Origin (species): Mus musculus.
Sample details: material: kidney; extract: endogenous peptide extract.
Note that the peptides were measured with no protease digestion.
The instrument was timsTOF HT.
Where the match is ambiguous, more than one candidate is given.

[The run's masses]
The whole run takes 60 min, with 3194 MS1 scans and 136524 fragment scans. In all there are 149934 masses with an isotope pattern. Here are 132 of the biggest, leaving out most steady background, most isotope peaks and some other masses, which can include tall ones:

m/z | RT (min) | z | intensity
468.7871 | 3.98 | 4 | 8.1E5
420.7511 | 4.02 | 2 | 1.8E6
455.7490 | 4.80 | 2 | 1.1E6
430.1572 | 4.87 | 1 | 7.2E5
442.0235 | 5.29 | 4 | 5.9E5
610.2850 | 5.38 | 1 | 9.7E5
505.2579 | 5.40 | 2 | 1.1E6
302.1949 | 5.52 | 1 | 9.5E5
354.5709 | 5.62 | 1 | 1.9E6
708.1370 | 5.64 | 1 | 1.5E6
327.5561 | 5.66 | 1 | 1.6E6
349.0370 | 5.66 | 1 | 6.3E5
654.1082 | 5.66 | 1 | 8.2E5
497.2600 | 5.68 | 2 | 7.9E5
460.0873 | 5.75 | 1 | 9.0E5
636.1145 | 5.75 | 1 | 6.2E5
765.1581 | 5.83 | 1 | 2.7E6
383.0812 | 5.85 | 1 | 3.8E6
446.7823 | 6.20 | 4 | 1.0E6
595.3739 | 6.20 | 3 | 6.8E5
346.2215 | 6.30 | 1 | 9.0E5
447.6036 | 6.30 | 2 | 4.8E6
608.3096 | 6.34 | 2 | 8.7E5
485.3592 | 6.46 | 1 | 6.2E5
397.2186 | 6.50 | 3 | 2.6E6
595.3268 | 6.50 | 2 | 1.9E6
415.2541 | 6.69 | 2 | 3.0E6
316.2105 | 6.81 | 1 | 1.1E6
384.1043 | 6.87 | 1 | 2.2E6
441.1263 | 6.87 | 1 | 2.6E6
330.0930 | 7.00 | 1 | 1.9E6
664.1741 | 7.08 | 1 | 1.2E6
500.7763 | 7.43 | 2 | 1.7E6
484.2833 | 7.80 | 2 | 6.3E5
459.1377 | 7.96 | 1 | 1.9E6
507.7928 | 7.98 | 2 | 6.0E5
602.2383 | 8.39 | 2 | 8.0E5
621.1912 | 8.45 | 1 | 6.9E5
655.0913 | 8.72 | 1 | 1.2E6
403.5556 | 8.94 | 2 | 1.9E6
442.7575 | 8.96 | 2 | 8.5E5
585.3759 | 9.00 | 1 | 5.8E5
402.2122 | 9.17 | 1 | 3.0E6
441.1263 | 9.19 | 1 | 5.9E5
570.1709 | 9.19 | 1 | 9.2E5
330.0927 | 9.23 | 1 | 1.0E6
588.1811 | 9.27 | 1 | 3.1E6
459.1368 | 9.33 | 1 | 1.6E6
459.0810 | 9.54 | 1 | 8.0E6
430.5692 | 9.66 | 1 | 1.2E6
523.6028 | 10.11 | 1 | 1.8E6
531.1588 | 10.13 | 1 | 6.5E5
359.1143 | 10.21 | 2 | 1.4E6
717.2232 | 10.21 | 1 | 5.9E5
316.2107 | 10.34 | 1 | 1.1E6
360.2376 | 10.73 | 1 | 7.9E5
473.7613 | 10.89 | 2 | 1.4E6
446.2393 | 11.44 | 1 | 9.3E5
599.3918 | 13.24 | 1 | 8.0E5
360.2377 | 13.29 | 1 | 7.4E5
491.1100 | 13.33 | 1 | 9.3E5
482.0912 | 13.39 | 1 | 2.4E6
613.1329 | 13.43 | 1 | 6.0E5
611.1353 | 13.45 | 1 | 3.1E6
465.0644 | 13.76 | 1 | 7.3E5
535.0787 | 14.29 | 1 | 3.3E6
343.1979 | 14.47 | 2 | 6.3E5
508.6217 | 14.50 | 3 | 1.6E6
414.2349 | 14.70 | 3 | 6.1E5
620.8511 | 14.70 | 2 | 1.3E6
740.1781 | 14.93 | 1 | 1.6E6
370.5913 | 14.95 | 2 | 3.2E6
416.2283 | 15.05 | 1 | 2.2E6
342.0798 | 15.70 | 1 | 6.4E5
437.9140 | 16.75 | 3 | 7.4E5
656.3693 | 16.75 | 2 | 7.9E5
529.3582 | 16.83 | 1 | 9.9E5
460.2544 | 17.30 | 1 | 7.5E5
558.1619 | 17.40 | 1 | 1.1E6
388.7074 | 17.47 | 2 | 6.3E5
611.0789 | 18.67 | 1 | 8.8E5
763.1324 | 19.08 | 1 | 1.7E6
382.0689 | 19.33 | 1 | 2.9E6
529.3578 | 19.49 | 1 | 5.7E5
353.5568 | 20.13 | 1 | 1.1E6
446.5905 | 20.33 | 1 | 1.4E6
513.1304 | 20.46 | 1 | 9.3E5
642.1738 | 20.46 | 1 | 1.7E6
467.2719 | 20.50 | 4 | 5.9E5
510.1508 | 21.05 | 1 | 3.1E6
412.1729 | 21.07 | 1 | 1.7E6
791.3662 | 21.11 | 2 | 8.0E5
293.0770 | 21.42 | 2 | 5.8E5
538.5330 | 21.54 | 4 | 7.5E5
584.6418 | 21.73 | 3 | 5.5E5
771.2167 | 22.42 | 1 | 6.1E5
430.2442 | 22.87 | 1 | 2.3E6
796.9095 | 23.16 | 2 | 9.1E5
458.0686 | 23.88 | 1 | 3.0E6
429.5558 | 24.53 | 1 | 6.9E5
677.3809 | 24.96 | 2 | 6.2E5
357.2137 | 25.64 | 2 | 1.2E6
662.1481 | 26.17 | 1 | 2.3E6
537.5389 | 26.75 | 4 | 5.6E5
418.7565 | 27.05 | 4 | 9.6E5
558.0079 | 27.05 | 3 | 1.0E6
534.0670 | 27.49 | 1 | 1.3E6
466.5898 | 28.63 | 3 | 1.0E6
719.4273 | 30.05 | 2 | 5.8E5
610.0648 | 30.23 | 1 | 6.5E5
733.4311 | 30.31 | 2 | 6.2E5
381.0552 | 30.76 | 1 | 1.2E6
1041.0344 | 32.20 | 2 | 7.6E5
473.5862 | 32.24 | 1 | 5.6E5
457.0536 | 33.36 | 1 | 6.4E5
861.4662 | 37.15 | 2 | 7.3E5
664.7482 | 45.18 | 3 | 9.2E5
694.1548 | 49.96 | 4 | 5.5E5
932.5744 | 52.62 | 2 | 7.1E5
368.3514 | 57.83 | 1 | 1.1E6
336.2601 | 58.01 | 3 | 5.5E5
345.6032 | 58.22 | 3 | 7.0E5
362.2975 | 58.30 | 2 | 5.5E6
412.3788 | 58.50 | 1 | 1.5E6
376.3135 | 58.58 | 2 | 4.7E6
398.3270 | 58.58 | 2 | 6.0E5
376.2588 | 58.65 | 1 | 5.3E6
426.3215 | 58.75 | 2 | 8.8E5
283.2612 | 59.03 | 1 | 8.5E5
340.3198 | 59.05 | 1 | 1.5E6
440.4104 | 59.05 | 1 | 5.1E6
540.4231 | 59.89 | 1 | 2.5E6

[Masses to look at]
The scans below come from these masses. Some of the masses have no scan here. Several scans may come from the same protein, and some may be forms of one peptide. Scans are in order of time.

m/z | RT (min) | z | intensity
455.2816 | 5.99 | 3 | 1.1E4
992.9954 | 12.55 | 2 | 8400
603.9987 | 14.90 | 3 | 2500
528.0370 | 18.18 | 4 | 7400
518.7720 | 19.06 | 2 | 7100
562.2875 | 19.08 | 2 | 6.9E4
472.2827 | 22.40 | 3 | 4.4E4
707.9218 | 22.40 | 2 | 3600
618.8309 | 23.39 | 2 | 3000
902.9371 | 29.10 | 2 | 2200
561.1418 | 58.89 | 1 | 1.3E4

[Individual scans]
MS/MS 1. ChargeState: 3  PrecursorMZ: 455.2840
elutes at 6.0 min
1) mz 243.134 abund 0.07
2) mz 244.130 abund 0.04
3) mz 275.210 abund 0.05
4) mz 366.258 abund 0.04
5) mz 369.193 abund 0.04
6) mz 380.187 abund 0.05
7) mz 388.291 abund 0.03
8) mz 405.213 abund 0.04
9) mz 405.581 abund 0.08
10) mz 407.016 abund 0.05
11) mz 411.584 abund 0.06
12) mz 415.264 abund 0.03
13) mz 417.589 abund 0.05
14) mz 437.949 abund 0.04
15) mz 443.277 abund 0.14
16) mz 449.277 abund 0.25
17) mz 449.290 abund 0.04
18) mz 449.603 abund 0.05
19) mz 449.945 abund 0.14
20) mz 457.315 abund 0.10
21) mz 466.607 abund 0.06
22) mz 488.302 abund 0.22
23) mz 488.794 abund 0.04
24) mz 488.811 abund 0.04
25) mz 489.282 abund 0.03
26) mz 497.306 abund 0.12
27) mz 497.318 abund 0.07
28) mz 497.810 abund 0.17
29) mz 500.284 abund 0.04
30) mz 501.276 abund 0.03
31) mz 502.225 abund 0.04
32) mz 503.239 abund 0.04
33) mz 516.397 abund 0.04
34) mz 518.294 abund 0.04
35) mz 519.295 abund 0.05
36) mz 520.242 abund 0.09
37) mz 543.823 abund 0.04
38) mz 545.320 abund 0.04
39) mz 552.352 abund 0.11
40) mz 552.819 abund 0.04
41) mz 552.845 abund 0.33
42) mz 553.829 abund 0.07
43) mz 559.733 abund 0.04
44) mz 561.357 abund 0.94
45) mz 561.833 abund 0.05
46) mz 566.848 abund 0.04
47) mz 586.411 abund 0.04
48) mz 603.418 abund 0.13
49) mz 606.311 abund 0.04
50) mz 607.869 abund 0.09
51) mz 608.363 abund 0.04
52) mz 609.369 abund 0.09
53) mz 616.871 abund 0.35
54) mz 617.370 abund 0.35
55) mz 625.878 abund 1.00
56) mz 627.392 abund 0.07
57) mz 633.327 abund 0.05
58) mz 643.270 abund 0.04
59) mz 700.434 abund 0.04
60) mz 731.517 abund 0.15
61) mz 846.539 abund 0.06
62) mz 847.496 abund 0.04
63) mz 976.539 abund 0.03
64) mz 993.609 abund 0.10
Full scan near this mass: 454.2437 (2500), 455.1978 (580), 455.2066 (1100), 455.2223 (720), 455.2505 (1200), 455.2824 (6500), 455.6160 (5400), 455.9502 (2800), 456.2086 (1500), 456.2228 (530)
Marked peaks: y2 +KK = 275.210; y3 +L = 388.291; y5 +SK = 603.418; y6 +K = 731.517; y6^2 = 366.258; y7 +D = 846.539; y8 +F = 993.609; y8^2 = 497.306; y9^2 +K = 561.357; y10^2 +E = 625.878; y10^3 = 417.589; b2 +IE = 243.134; b4 +KF = 518.294; b5 +D = 633.327; b8 +KSK = 976.539; b9^2 +L = 545.320; b10^2 +K = 609.369; y7-NH3^2 = 415.264; y8-H2O^2 = 488.302; y8-NH3^2 = 488.794; y9-H2O^2 = 552.352; y9-NH3^2 = 552.845; y10-H2O^2 = 616.871; y10-NH3^2 = 617.370; b4-H2O = 500.284; b4-NH3 = 501.276; precursor-H2O^3 = 449.277; precursor-NH3^3 = 449.603; internal DK = 244.130; internal EKF = 405.213; internal KSKL = 457.315; internal KFDK = 519.295; internal EKFD = 520.242
Likeliest peptide: IEKFDKSKLKK, 99%
Protein: Thymosin beta-4 (Tmsb4x, P20065)

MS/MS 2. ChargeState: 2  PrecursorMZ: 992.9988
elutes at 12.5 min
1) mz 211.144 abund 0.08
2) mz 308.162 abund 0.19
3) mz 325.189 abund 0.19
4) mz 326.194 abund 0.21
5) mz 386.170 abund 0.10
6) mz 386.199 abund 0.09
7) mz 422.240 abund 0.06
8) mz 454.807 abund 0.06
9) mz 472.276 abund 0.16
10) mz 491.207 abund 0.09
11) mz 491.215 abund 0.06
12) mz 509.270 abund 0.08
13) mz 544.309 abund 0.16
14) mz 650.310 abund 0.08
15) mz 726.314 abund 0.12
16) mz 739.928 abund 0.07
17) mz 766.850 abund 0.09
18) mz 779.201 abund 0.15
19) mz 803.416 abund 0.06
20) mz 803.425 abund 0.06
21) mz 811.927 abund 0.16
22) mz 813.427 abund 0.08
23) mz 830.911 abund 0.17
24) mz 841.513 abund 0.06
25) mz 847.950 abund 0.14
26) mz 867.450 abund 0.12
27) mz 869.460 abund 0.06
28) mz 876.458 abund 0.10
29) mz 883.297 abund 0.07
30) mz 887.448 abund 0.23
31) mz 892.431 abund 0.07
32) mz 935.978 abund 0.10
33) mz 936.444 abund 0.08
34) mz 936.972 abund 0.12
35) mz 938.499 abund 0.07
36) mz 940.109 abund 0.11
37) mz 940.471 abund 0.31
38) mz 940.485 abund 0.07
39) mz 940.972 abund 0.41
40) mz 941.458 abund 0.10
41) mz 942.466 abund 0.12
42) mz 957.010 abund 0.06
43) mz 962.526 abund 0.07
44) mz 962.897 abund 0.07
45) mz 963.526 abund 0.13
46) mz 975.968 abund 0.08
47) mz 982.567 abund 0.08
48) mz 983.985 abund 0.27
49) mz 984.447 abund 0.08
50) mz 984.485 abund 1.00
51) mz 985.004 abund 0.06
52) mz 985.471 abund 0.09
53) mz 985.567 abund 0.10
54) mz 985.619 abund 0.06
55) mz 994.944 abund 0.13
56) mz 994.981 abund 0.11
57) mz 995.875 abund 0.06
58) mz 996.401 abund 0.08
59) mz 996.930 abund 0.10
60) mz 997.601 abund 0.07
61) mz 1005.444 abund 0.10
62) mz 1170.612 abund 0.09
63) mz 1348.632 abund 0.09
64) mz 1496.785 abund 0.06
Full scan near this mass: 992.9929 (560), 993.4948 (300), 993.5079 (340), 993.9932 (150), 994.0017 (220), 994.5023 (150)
Marked peaks: y5 = 491.207; y9 = 1005.444; y12 +ETI = 1348.632; y15^2 +PSK = 830.911; y16^2 +L = 887.448; y17^2 +P = 935.978; b3 +NPL = 325.189; b4 +P = 422.240; b5 +S = 509.270; b8 +KET = 867.450; b14^2 = 811.927; b17^2 +AGE = 940.471; b3-NH3 = 308.162; b9-H2O = 962.526; b9-NH3 = 963.526; b14-NH3^2 = 803.416; precursor-H2O^2 = 983.985; precursor-NH3^2 = 984.485; internal PL = 211.144; internal QAGE = 386.170; internal KETI = 472.276; b17^2 isotope = 940.972
Likeliest peptide: NPLPSKETIEQEKQAGES, 99%
Protein: Thymosin beta-4 (Tmsb4x, P20065)

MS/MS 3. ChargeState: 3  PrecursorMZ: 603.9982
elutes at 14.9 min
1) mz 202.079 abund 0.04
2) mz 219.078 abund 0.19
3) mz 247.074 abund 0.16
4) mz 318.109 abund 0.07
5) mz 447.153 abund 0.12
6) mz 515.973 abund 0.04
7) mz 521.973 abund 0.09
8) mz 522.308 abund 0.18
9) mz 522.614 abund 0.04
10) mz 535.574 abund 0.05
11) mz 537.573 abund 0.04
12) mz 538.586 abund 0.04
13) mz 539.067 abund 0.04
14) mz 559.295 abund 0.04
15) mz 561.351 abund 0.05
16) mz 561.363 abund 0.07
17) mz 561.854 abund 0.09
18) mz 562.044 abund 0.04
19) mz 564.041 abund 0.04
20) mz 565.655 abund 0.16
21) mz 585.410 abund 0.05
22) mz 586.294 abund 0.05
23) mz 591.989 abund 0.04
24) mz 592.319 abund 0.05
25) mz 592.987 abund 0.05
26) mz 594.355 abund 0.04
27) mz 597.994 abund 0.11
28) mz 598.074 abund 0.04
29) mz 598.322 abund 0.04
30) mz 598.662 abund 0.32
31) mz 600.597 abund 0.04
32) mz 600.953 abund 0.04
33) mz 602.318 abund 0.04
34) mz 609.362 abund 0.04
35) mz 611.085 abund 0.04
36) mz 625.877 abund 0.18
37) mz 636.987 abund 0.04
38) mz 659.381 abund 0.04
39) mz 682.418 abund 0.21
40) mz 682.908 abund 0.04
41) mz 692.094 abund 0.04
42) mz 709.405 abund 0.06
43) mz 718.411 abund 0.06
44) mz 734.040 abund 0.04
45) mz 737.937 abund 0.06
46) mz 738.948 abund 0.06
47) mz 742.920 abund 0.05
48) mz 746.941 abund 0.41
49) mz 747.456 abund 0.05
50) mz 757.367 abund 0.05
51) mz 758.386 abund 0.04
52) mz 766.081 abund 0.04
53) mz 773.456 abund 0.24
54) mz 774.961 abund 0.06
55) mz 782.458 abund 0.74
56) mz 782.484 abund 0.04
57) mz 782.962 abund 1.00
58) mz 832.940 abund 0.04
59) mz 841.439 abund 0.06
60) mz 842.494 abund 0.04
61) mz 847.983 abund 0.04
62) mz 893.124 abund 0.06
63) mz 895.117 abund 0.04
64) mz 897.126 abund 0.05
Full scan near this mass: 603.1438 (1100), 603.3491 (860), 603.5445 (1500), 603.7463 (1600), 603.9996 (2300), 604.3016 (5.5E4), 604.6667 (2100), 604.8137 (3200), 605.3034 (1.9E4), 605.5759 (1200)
Marked peaks: y9^2 = 561.351; y10^2 +E = 625.877; y11^2 +I = 682.418; y12^2 +E = 746.941; y13^2 +A = 782.458; y13^3 = 521.973; y14^2 +M = 847.983; y14^3 = 565.655; b2 +DM = 247.074; b3 +A = 318.109; b4 +E = 447.153; y5-H2O = 585.410; y12-H2O^2 = 737.937; y13-H2O^2 = 773.456; a2 = 219.078; precursor-H2O^3 = 597.994; precursor-NH3^3 = 598.322; y13^2 isotope = 782.962
Likeliest peptide: DMAEIEKFDKSKLKK, 90%
Protein: Thymosin beta-4 (Tmsb4x, P20065)

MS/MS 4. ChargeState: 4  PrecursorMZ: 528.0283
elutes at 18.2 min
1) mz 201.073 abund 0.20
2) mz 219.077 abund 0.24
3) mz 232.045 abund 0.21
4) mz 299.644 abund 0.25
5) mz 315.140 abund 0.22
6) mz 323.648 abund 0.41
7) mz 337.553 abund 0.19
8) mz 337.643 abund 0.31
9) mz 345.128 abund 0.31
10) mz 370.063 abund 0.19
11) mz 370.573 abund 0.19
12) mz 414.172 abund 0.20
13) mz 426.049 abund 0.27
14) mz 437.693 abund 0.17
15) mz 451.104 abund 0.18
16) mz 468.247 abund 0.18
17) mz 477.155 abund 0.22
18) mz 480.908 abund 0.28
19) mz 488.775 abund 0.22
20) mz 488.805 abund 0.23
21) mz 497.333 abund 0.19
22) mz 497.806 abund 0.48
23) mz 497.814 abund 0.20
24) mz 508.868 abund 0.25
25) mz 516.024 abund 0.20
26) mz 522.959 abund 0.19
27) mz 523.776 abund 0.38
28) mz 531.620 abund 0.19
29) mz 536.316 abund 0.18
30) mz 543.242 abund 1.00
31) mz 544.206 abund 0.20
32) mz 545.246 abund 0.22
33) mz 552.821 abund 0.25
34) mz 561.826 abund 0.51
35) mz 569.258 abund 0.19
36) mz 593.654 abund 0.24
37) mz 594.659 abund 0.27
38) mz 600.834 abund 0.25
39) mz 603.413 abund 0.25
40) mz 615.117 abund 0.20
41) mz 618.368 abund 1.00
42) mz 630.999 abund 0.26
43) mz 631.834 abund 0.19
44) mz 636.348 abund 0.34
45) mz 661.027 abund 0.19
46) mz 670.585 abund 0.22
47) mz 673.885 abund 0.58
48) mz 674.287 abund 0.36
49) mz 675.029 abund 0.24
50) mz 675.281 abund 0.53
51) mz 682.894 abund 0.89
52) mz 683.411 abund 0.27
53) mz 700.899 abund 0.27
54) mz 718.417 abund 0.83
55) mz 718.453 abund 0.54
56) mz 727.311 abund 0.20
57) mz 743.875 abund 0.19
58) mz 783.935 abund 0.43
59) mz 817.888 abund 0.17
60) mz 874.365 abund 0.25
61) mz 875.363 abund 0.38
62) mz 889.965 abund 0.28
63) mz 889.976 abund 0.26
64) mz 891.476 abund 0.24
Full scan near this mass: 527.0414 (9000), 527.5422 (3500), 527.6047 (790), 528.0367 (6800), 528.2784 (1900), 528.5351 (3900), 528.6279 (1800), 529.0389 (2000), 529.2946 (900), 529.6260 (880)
Marked peaks: y5 = 603.413; y6 +D = 718.453; y9^2 +EKF = 561.826; y10^2 +I = 618.368; y11^2 +E = 682.894; y12^2 +A = 718.417; y13^2 +M = 783.935; y13^3 = 522.959; y15^2 +PD = 889.976; y15^3 = 593.654; y16^3 +K = 636.348; b5 = 543.242; b6 +M = 674.287; b6^2 = 337.643; b8 +AE = 874.365; b8^2 = 437.693; b14^2 = 817.888; y9-H2O^2 = 552.821; y11-H2O^2 = 673.885; b7-H2O = 727.311; precursor-NH3^4 = 523.776; internal PDMAE = 544.206
Likeliest peptide: SDKPDMAEIEKFDKSKLK, 99%
Protein: Thymosin beta-4 (Tmsb4x, P20065)

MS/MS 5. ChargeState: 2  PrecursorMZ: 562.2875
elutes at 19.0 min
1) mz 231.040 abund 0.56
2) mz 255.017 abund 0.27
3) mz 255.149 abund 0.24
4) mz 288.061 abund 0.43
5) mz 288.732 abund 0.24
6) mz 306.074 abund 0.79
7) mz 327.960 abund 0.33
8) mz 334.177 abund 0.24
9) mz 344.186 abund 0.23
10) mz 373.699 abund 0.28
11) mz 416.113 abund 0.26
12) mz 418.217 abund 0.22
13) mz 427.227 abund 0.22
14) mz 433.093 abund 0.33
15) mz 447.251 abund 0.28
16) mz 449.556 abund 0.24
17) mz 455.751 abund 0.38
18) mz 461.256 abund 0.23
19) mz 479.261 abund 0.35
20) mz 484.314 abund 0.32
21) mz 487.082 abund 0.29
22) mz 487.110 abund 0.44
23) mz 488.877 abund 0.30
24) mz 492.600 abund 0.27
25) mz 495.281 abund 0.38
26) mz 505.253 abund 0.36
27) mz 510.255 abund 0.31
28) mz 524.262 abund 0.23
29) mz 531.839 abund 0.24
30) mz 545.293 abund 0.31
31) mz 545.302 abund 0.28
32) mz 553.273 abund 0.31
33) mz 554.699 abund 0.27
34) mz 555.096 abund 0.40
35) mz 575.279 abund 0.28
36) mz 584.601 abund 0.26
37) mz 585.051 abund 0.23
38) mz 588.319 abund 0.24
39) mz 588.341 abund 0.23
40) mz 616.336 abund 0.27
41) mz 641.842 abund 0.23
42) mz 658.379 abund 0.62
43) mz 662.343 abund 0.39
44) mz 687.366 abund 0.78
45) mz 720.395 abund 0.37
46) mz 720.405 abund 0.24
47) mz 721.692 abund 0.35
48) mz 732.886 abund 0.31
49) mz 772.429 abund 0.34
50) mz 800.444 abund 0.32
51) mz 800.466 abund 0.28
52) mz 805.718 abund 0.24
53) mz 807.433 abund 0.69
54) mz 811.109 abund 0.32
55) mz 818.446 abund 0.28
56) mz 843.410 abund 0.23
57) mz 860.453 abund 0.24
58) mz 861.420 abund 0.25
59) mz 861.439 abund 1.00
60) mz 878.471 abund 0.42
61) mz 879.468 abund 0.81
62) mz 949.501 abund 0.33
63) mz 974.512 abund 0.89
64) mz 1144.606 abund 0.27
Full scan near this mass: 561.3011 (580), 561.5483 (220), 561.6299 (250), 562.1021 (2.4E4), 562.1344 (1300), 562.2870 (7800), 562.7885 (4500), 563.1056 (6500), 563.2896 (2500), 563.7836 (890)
Marked peaks: y6 = 720.395; y7 +S = 807.433; y8 +A = 878.471; y9 +A = 949.501; b9 = 861.439; b10 +L = 974.512; y5-NH3 = 616.336; y8-H2O = 860.453; y10-NH3^2 = 510.255; b9-H2O = 843.410; precursor-H2O^2 = 553.273; internal KELL = 484.314
Likeliest peptide: SSAASSKELLM, 99%
Protein: Elongation factor Ts, mitochondrial (Tsfm, Q9CZR8)

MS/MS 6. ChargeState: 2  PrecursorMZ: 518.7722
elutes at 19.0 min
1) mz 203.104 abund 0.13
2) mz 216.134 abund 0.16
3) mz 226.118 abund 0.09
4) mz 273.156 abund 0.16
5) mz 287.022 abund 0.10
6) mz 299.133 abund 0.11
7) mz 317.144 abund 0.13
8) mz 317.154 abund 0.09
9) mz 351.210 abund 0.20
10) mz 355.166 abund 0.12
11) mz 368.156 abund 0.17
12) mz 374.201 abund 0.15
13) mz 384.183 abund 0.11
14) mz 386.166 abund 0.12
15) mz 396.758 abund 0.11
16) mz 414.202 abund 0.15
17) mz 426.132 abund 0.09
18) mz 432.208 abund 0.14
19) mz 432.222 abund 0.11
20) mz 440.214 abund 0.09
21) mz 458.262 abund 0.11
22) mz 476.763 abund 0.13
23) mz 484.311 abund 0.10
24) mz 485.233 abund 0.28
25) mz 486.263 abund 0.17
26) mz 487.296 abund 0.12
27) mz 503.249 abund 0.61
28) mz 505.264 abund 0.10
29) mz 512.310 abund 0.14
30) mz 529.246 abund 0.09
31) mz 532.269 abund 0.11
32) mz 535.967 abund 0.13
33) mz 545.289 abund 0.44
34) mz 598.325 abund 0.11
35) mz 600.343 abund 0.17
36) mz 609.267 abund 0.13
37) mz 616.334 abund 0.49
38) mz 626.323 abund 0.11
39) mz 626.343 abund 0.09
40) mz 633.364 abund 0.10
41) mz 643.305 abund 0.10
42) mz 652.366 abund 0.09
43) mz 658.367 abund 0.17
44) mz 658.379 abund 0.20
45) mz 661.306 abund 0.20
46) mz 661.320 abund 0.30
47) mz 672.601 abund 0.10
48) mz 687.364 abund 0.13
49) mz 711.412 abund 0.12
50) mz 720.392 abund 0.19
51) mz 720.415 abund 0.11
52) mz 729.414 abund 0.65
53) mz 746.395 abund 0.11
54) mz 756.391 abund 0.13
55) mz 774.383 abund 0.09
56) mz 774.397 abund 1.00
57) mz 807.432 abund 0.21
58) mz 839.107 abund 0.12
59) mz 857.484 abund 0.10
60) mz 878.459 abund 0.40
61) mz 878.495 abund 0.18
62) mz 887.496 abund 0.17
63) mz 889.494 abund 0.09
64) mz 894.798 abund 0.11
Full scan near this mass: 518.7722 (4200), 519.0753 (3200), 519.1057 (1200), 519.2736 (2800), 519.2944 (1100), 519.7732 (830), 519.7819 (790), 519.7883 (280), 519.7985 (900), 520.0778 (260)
Against scan 5, this peptide measures about 87.03 Da lighter. Recurring here: that scan's y6, y7 and y8. Moved by the same mass: scan 5's b9 to 774.397 (b8 here), b10 to 887.496 (b9 here).
Marked peaks: y4 = 505.264; y5 +K = 633.364; y6 +S = 720.392; y7 +S = 807.432; y8 +A = 878.459; b4 = 317.144; b6 +SK = 532.269; b7 +E = 661.320; b8 +L = 774.397; b9 +L = 887.496; y5-NH3 = 616.334; b4-H2O = 299.133; b5-H2O = 386.166; b7-H2O = 643.305; b8-H2O = 756.391; internal ASSK = 374.201; internal SSKE = 432.208; internal SKEL = 458.262; internal KELL = 484.311
Likeliest peptide: SAASSKELLM, 99%
Protein: Elongation factor Ts, mitochondrial (Tsfm, Q9CZR8)

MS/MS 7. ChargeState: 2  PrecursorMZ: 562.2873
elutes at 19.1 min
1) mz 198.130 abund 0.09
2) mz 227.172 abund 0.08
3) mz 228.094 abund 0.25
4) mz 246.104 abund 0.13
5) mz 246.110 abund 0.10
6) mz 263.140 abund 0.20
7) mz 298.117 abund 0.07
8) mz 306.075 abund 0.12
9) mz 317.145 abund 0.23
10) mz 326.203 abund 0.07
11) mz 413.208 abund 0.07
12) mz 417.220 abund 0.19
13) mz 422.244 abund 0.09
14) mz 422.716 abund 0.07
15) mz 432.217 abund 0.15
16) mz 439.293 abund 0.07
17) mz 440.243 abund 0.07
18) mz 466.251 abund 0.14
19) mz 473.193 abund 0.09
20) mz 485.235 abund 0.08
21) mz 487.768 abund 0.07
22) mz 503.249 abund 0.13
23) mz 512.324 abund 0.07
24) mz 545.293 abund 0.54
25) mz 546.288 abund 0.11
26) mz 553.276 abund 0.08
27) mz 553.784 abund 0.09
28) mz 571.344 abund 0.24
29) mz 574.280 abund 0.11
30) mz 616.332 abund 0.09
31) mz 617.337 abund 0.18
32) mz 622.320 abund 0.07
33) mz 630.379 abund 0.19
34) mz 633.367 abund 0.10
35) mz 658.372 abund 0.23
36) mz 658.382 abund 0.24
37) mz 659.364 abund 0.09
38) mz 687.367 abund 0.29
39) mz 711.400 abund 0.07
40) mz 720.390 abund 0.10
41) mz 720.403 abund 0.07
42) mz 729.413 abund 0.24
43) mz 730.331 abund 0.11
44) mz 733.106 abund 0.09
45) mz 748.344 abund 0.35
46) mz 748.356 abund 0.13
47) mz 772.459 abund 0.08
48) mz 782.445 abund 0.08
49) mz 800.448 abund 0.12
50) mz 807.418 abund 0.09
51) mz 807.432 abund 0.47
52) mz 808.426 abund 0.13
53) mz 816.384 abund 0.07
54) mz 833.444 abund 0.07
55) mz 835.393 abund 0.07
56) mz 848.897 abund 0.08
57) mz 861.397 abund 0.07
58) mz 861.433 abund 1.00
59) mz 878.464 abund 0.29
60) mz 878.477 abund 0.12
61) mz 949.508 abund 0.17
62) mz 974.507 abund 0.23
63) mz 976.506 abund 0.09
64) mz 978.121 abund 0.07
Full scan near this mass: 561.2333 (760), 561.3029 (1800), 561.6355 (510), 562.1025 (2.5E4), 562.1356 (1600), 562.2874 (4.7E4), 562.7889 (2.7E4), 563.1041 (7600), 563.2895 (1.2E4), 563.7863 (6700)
Same precursor as scan 5 and at about the same time. Shared peaks include that scan's b9, b10, y6, y7, y8 and y9.
Marked peaks: y2 +LM = 263.140; y5 +KEL = 633.367; y6 +S = 720.390; y7 +S = 807.432; y8 +A = 878.464; y9 +A = 949.508; b3 +SSA = 246.110; b4 +A = 317.145; b8 = 748.344; b9 +L = 861.433; b10 +L = 974.507; b10^2 = 487.768; y5-NH3 = 616.332; y9-H2O^2 = 466.251; b3-H2O = 228.094; b6-H2O = 473.193; b8-H2O = 730.331; precursor-H2O^2 = 553.276; precursor-NH3^2 = 553.784
Likeliest peptide: SSAASSKELLM, 99%
Protein: Elongation factor Ts, mitochondrial (Tsfm, Q9CZR8)

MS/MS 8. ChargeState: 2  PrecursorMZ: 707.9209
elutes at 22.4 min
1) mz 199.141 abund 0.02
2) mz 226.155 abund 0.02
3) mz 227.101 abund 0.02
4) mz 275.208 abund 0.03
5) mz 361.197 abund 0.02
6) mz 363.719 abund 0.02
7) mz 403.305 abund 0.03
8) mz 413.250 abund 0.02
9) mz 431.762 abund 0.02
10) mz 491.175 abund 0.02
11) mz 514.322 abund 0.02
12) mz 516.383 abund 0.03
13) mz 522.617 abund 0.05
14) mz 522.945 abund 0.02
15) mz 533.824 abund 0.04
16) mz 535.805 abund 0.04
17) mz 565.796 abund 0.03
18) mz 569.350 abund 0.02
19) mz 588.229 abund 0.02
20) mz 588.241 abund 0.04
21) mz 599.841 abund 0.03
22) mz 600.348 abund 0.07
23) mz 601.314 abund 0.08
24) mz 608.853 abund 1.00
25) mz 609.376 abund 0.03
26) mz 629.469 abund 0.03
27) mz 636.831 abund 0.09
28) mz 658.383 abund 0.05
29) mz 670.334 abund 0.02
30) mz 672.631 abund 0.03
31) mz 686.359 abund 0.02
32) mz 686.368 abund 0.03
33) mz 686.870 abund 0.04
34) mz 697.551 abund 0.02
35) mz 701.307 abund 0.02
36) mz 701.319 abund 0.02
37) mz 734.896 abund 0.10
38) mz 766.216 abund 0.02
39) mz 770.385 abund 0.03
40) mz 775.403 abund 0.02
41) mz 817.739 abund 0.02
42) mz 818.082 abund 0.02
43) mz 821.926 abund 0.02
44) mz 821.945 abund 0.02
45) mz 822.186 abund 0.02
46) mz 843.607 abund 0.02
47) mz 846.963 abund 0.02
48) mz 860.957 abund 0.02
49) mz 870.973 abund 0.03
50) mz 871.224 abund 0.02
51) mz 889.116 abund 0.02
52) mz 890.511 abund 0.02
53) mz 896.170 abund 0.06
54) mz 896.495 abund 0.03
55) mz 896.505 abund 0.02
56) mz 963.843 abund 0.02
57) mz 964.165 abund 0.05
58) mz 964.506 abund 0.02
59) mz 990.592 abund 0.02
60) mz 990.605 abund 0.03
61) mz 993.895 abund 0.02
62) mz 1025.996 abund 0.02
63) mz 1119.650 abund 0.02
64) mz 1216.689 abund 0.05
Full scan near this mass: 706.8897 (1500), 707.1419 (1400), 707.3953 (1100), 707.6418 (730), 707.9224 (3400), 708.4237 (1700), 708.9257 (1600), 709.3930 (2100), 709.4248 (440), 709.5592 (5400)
Marked peaks: y2 +KK = 275.208; y3 +K = 403.305; y4 +L = 516.383; y5 +I = 629.469; y8 +MTE = 990.605; y9 +E = 1119.650; y10 +P = 1216.689; y10^2 = 608.853; y11^2 +V = 658.383; b2 +VV = 199.141; y10-H2O^2 = 599.841; y10-NH3^2 = 600.348; internal PE = 227.101; internal PEMTE = 588.229; internal PEMTEI = 701.319
Likeliest peptide: VVPEMTEILKKK, 99%
Protein: Electron transfer flavoprotein subunit alpha, mitochondrial (Etfa, Q99LC5)

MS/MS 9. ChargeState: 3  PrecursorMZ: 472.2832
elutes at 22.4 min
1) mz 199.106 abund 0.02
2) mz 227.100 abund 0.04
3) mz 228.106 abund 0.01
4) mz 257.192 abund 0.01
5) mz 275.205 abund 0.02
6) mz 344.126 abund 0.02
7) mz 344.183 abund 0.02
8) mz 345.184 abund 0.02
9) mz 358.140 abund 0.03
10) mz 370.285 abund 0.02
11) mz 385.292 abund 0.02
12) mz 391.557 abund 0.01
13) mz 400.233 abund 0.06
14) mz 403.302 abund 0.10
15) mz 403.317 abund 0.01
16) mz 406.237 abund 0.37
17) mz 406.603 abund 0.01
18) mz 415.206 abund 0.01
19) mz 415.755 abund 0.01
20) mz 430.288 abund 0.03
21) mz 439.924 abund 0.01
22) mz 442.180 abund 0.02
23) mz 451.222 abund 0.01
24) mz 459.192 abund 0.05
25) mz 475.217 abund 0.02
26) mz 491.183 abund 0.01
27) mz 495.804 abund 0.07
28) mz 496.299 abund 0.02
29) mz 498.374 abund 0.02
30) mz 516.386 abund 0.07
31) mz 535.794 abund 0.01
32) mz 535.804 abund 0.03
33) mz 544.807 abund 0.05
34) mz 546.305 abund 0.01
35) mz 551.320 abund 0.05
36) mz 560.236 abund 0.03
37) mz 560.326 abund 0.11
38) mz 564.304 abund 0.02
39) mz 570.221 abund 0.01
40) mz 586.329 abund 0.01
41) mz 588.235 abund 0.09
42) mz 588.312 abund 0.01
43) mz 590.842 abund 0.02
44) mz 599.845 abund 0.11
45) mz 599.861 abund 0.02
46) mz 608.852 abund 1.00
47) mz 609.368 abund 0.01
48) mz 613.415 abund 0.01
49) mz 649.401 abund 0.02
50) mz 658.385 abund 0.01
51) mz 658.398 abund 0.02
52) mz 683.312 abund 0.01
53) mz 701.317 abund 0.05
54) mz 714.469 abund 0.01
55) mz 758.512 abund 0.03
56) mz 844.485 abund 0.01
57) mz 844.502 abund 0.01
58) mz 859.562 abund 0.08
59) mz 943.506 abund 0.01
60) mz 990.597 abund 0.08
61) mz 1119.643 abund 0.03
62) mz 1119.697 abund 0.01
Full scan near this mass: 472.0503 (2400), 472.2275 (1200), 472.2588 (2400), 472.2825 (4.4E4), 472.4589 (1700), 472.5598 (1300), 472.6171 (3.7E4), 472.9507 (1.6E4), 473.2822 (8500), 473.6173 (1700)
Same neutral mass as scan 8, in a different charge state and at about the same time. The peaks in common include scan 8's y2, y3, y4, y8, y9, y10^2 and y11^2.
Marked peaks: y2 +KK = 275.205; y3 +K = 403.302; y4 +L = 516.386; y6 +EI = 758.512; y7 +T = 859.562; y7^2 = 430.288; y8 +M = 990.597; y8^2 = 495.804; y9 +E = 1119.643; y9^2 = 560.326; y10^2 +P = 608.852; y10^3 = 406.237; y11^2 +V = 658.385; y3-H2O = 385.292; y4-H2O = 498.374; y9-H2O^2 = 551.320; y10-H2O^2 = 599.845; internal TEI = 344.183; internal PEM = 358.140; internal PEMT = 459.192; internal EMTE = 491.183; internal PEMTE = 588.235; internal PEMTEI = 701.317
Likeliest peptide: VVPEMTEILKKK, 99%
Protein: Electron transfer flavoprotein subunit alpha, mitochondrial (Etfa, Q99LC5)

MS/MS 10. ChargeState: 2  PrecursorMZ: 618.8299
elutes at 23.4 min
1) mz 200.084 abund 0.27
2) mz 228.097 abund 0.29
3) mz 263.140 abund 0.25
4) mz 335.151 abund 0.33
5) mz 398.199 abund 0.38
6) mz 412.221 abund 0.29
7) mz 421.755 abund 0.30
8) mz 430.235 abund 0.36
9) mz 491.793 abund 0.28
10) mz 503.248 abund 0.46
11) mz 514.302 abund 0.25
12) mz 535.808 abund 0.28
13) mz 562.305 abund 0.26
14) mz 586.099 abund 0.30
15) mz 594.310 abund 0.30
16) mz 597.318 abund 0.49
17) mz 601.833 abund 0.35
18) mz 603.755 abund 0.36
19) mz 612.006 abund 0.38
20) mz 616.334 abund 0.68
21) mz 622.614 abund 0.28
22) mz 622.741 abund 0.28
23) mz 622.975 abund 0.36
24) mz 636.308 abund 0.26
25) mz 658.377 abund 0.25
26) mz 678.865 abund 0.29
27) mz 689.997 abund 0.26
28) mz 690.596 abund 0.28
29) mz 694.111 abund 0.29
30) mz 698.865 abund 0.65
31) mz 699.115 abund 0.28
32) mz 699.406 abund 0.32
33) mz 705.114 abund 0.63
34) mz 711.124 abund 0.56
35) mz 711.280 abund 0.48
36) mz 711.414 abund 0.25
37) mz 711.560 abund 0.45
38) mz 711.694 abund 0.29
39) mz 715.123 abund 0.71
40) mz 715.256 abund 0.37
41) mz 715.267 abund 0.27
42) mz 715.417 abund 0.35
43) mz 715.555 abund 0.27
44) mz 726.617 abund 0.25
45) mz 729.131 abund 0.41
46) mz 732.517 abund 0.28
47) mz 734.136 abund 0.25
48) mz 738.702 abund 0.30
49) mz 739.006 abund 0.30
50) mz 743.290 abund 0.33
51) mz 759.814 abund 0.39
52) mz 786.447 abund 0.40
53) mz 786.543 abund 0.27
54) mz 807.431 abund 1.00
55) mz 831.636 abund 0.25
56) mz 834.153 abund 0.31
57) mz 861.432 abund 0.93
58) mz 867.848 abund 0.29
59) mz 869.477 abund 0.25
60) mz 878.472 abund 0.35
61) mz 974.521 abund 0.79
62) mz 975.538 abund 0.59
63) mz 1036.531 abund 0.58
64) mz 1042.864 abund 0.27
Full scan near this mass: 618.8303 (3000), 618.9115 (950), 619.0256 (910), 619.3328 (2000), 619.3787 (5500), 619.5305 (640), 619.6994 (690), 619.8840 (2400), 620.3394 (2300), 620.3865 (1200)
Compared with scan 5, this peptide measures about 113.08 Da heavier. The peaks in common include scan 5's y7 and y8. Moved by the same mass: that scan's b9 to 974.521 (b10 here).
Marked peaks: y2 +LM = 263.140; y7 = 807.431; y8 +A = 878.472; y10 +SA = 1036.531; b5 = 430.235; b9 = 861.432; b10 +L = 974.521; y5-NH3 = 616.334; b5-H2O = 412.221
Likeliest peptide: LSSAASSKELLM, 90%
Protein: Elongation factor Ts, mitochondrial (Tsfm, Q9CZR8)

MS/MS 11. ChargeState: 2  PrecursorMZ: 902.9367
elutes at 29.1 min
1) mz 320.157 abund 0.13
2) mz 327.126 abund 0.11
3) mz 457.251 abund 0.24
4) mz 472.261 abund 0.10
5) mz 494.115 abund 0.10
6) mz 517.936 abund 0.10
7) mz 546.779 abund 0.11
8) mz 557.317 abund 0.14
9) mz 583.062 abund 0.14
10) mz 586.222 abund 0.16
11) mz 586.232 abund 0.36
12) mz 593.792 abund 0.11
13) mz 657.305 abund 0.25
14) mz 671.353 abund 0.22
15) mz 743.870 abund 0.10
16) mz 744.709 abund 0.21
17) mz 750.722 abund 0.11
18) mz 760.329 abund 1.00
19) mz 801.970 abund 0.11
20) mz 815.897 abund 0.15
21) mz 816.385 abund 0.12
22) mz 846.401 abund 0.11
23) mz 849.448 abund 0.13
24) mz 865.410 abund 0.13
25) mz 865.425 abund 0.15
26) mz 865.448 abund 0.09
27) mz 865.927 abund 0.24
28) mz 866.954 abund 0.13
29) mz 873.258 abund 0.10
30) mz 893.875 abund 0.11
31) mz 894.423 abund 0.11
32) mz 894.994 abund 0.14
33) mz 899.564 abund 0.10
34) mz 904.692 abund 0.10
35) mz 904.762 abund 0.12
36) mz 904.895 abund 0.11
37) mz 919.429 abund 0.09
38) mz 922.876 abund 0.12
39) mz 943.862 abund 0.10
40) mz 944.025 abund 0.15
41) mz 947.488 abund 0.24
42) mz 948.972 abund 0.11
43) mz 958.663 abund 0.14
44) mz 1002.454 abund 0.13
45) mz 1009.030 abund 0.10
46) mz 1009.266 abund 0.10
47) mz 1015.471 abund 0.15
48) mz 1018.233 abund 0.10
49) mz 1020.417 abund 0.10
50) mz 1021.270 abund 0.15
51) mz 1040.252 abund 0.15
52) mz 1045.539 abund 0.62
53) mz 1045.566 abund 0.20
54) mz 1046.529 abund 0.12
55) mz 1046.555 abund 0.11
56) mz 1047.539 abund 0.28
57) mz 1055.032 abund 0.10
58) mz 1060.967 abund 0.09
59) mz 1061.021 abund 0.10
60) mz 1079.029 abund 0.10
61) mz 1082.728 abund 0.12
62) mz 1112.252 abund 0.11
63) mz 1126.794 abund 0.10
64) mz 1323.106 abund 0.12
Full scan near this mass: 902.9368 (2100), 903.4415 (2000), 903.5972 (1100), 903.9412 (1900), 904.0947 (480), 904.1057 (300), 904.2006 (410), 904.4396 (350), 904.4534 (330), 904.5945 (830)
Marked peaks: y7 = 760.329; b5 = 457.251; b7 +VD = 671.353; b11 = 1045.539; b16^2 = 815.897; b17^2 +V = 865.425; precursor-NH3^2 = 894.423; internal PNDMQ = 586.232; b17^2 isotope = 865.927
Likeliest peptide: ASRAAVDAGFVPNDMQVG, 90%
Protein: Electron transfer flavoprotein subunit alpha, mitochondrial (Etfa, Q99LC5)

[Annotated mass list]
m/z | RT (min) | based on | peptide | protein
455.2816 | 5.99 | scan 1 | IEKFDKSKLKK | Tmsb4x
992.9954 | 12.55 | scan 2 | NPLPSKETIEQEKQAGES | Tmsb4x
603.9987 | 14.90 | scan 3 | DMAEIEKFDKSKLKK | Tmsb4x
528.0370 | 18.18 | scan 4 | SDKPDMAEIEKFDKSKLK | Tmsb4x
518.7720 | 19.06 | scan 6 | SAASSKELLM | Tsfm
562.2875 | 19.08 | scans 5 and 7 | SSAASSKELLM | Tsfm
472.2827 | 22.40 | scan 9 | VVPEMTEILKKK | Etfa
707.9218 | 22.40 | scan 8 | VVPEMTEILKKK | Etfa
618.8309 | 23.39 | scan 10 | LSSAASSKELLM | Tsfm
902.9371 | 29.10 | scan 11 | ASRAAVDAGFVPNDMQVG | Etfa
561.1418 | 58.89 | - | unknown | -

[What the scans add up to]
- Scans 1, 2, 3 and 4: 4 peptides of Thymosin beta-4 (Tmsb4x, P20065). These scans cover residues 8-26 and 33-50 of its 50 residues.
- Scans 5, 6, 7 and 10: 3 peptides of Elongation factor Ts, mitochondrial (Tsfm, Q9CZR8). These scans cover residues 39-50 of its 324 residues.
- Scans 8, 9 and 11: 2 peptides of Electron transfer flavoprotein subunit alpha, mitochondrial (Etfa, Q99LC5). These scans cover residues 247-264 and 322-333 of its 333 residues.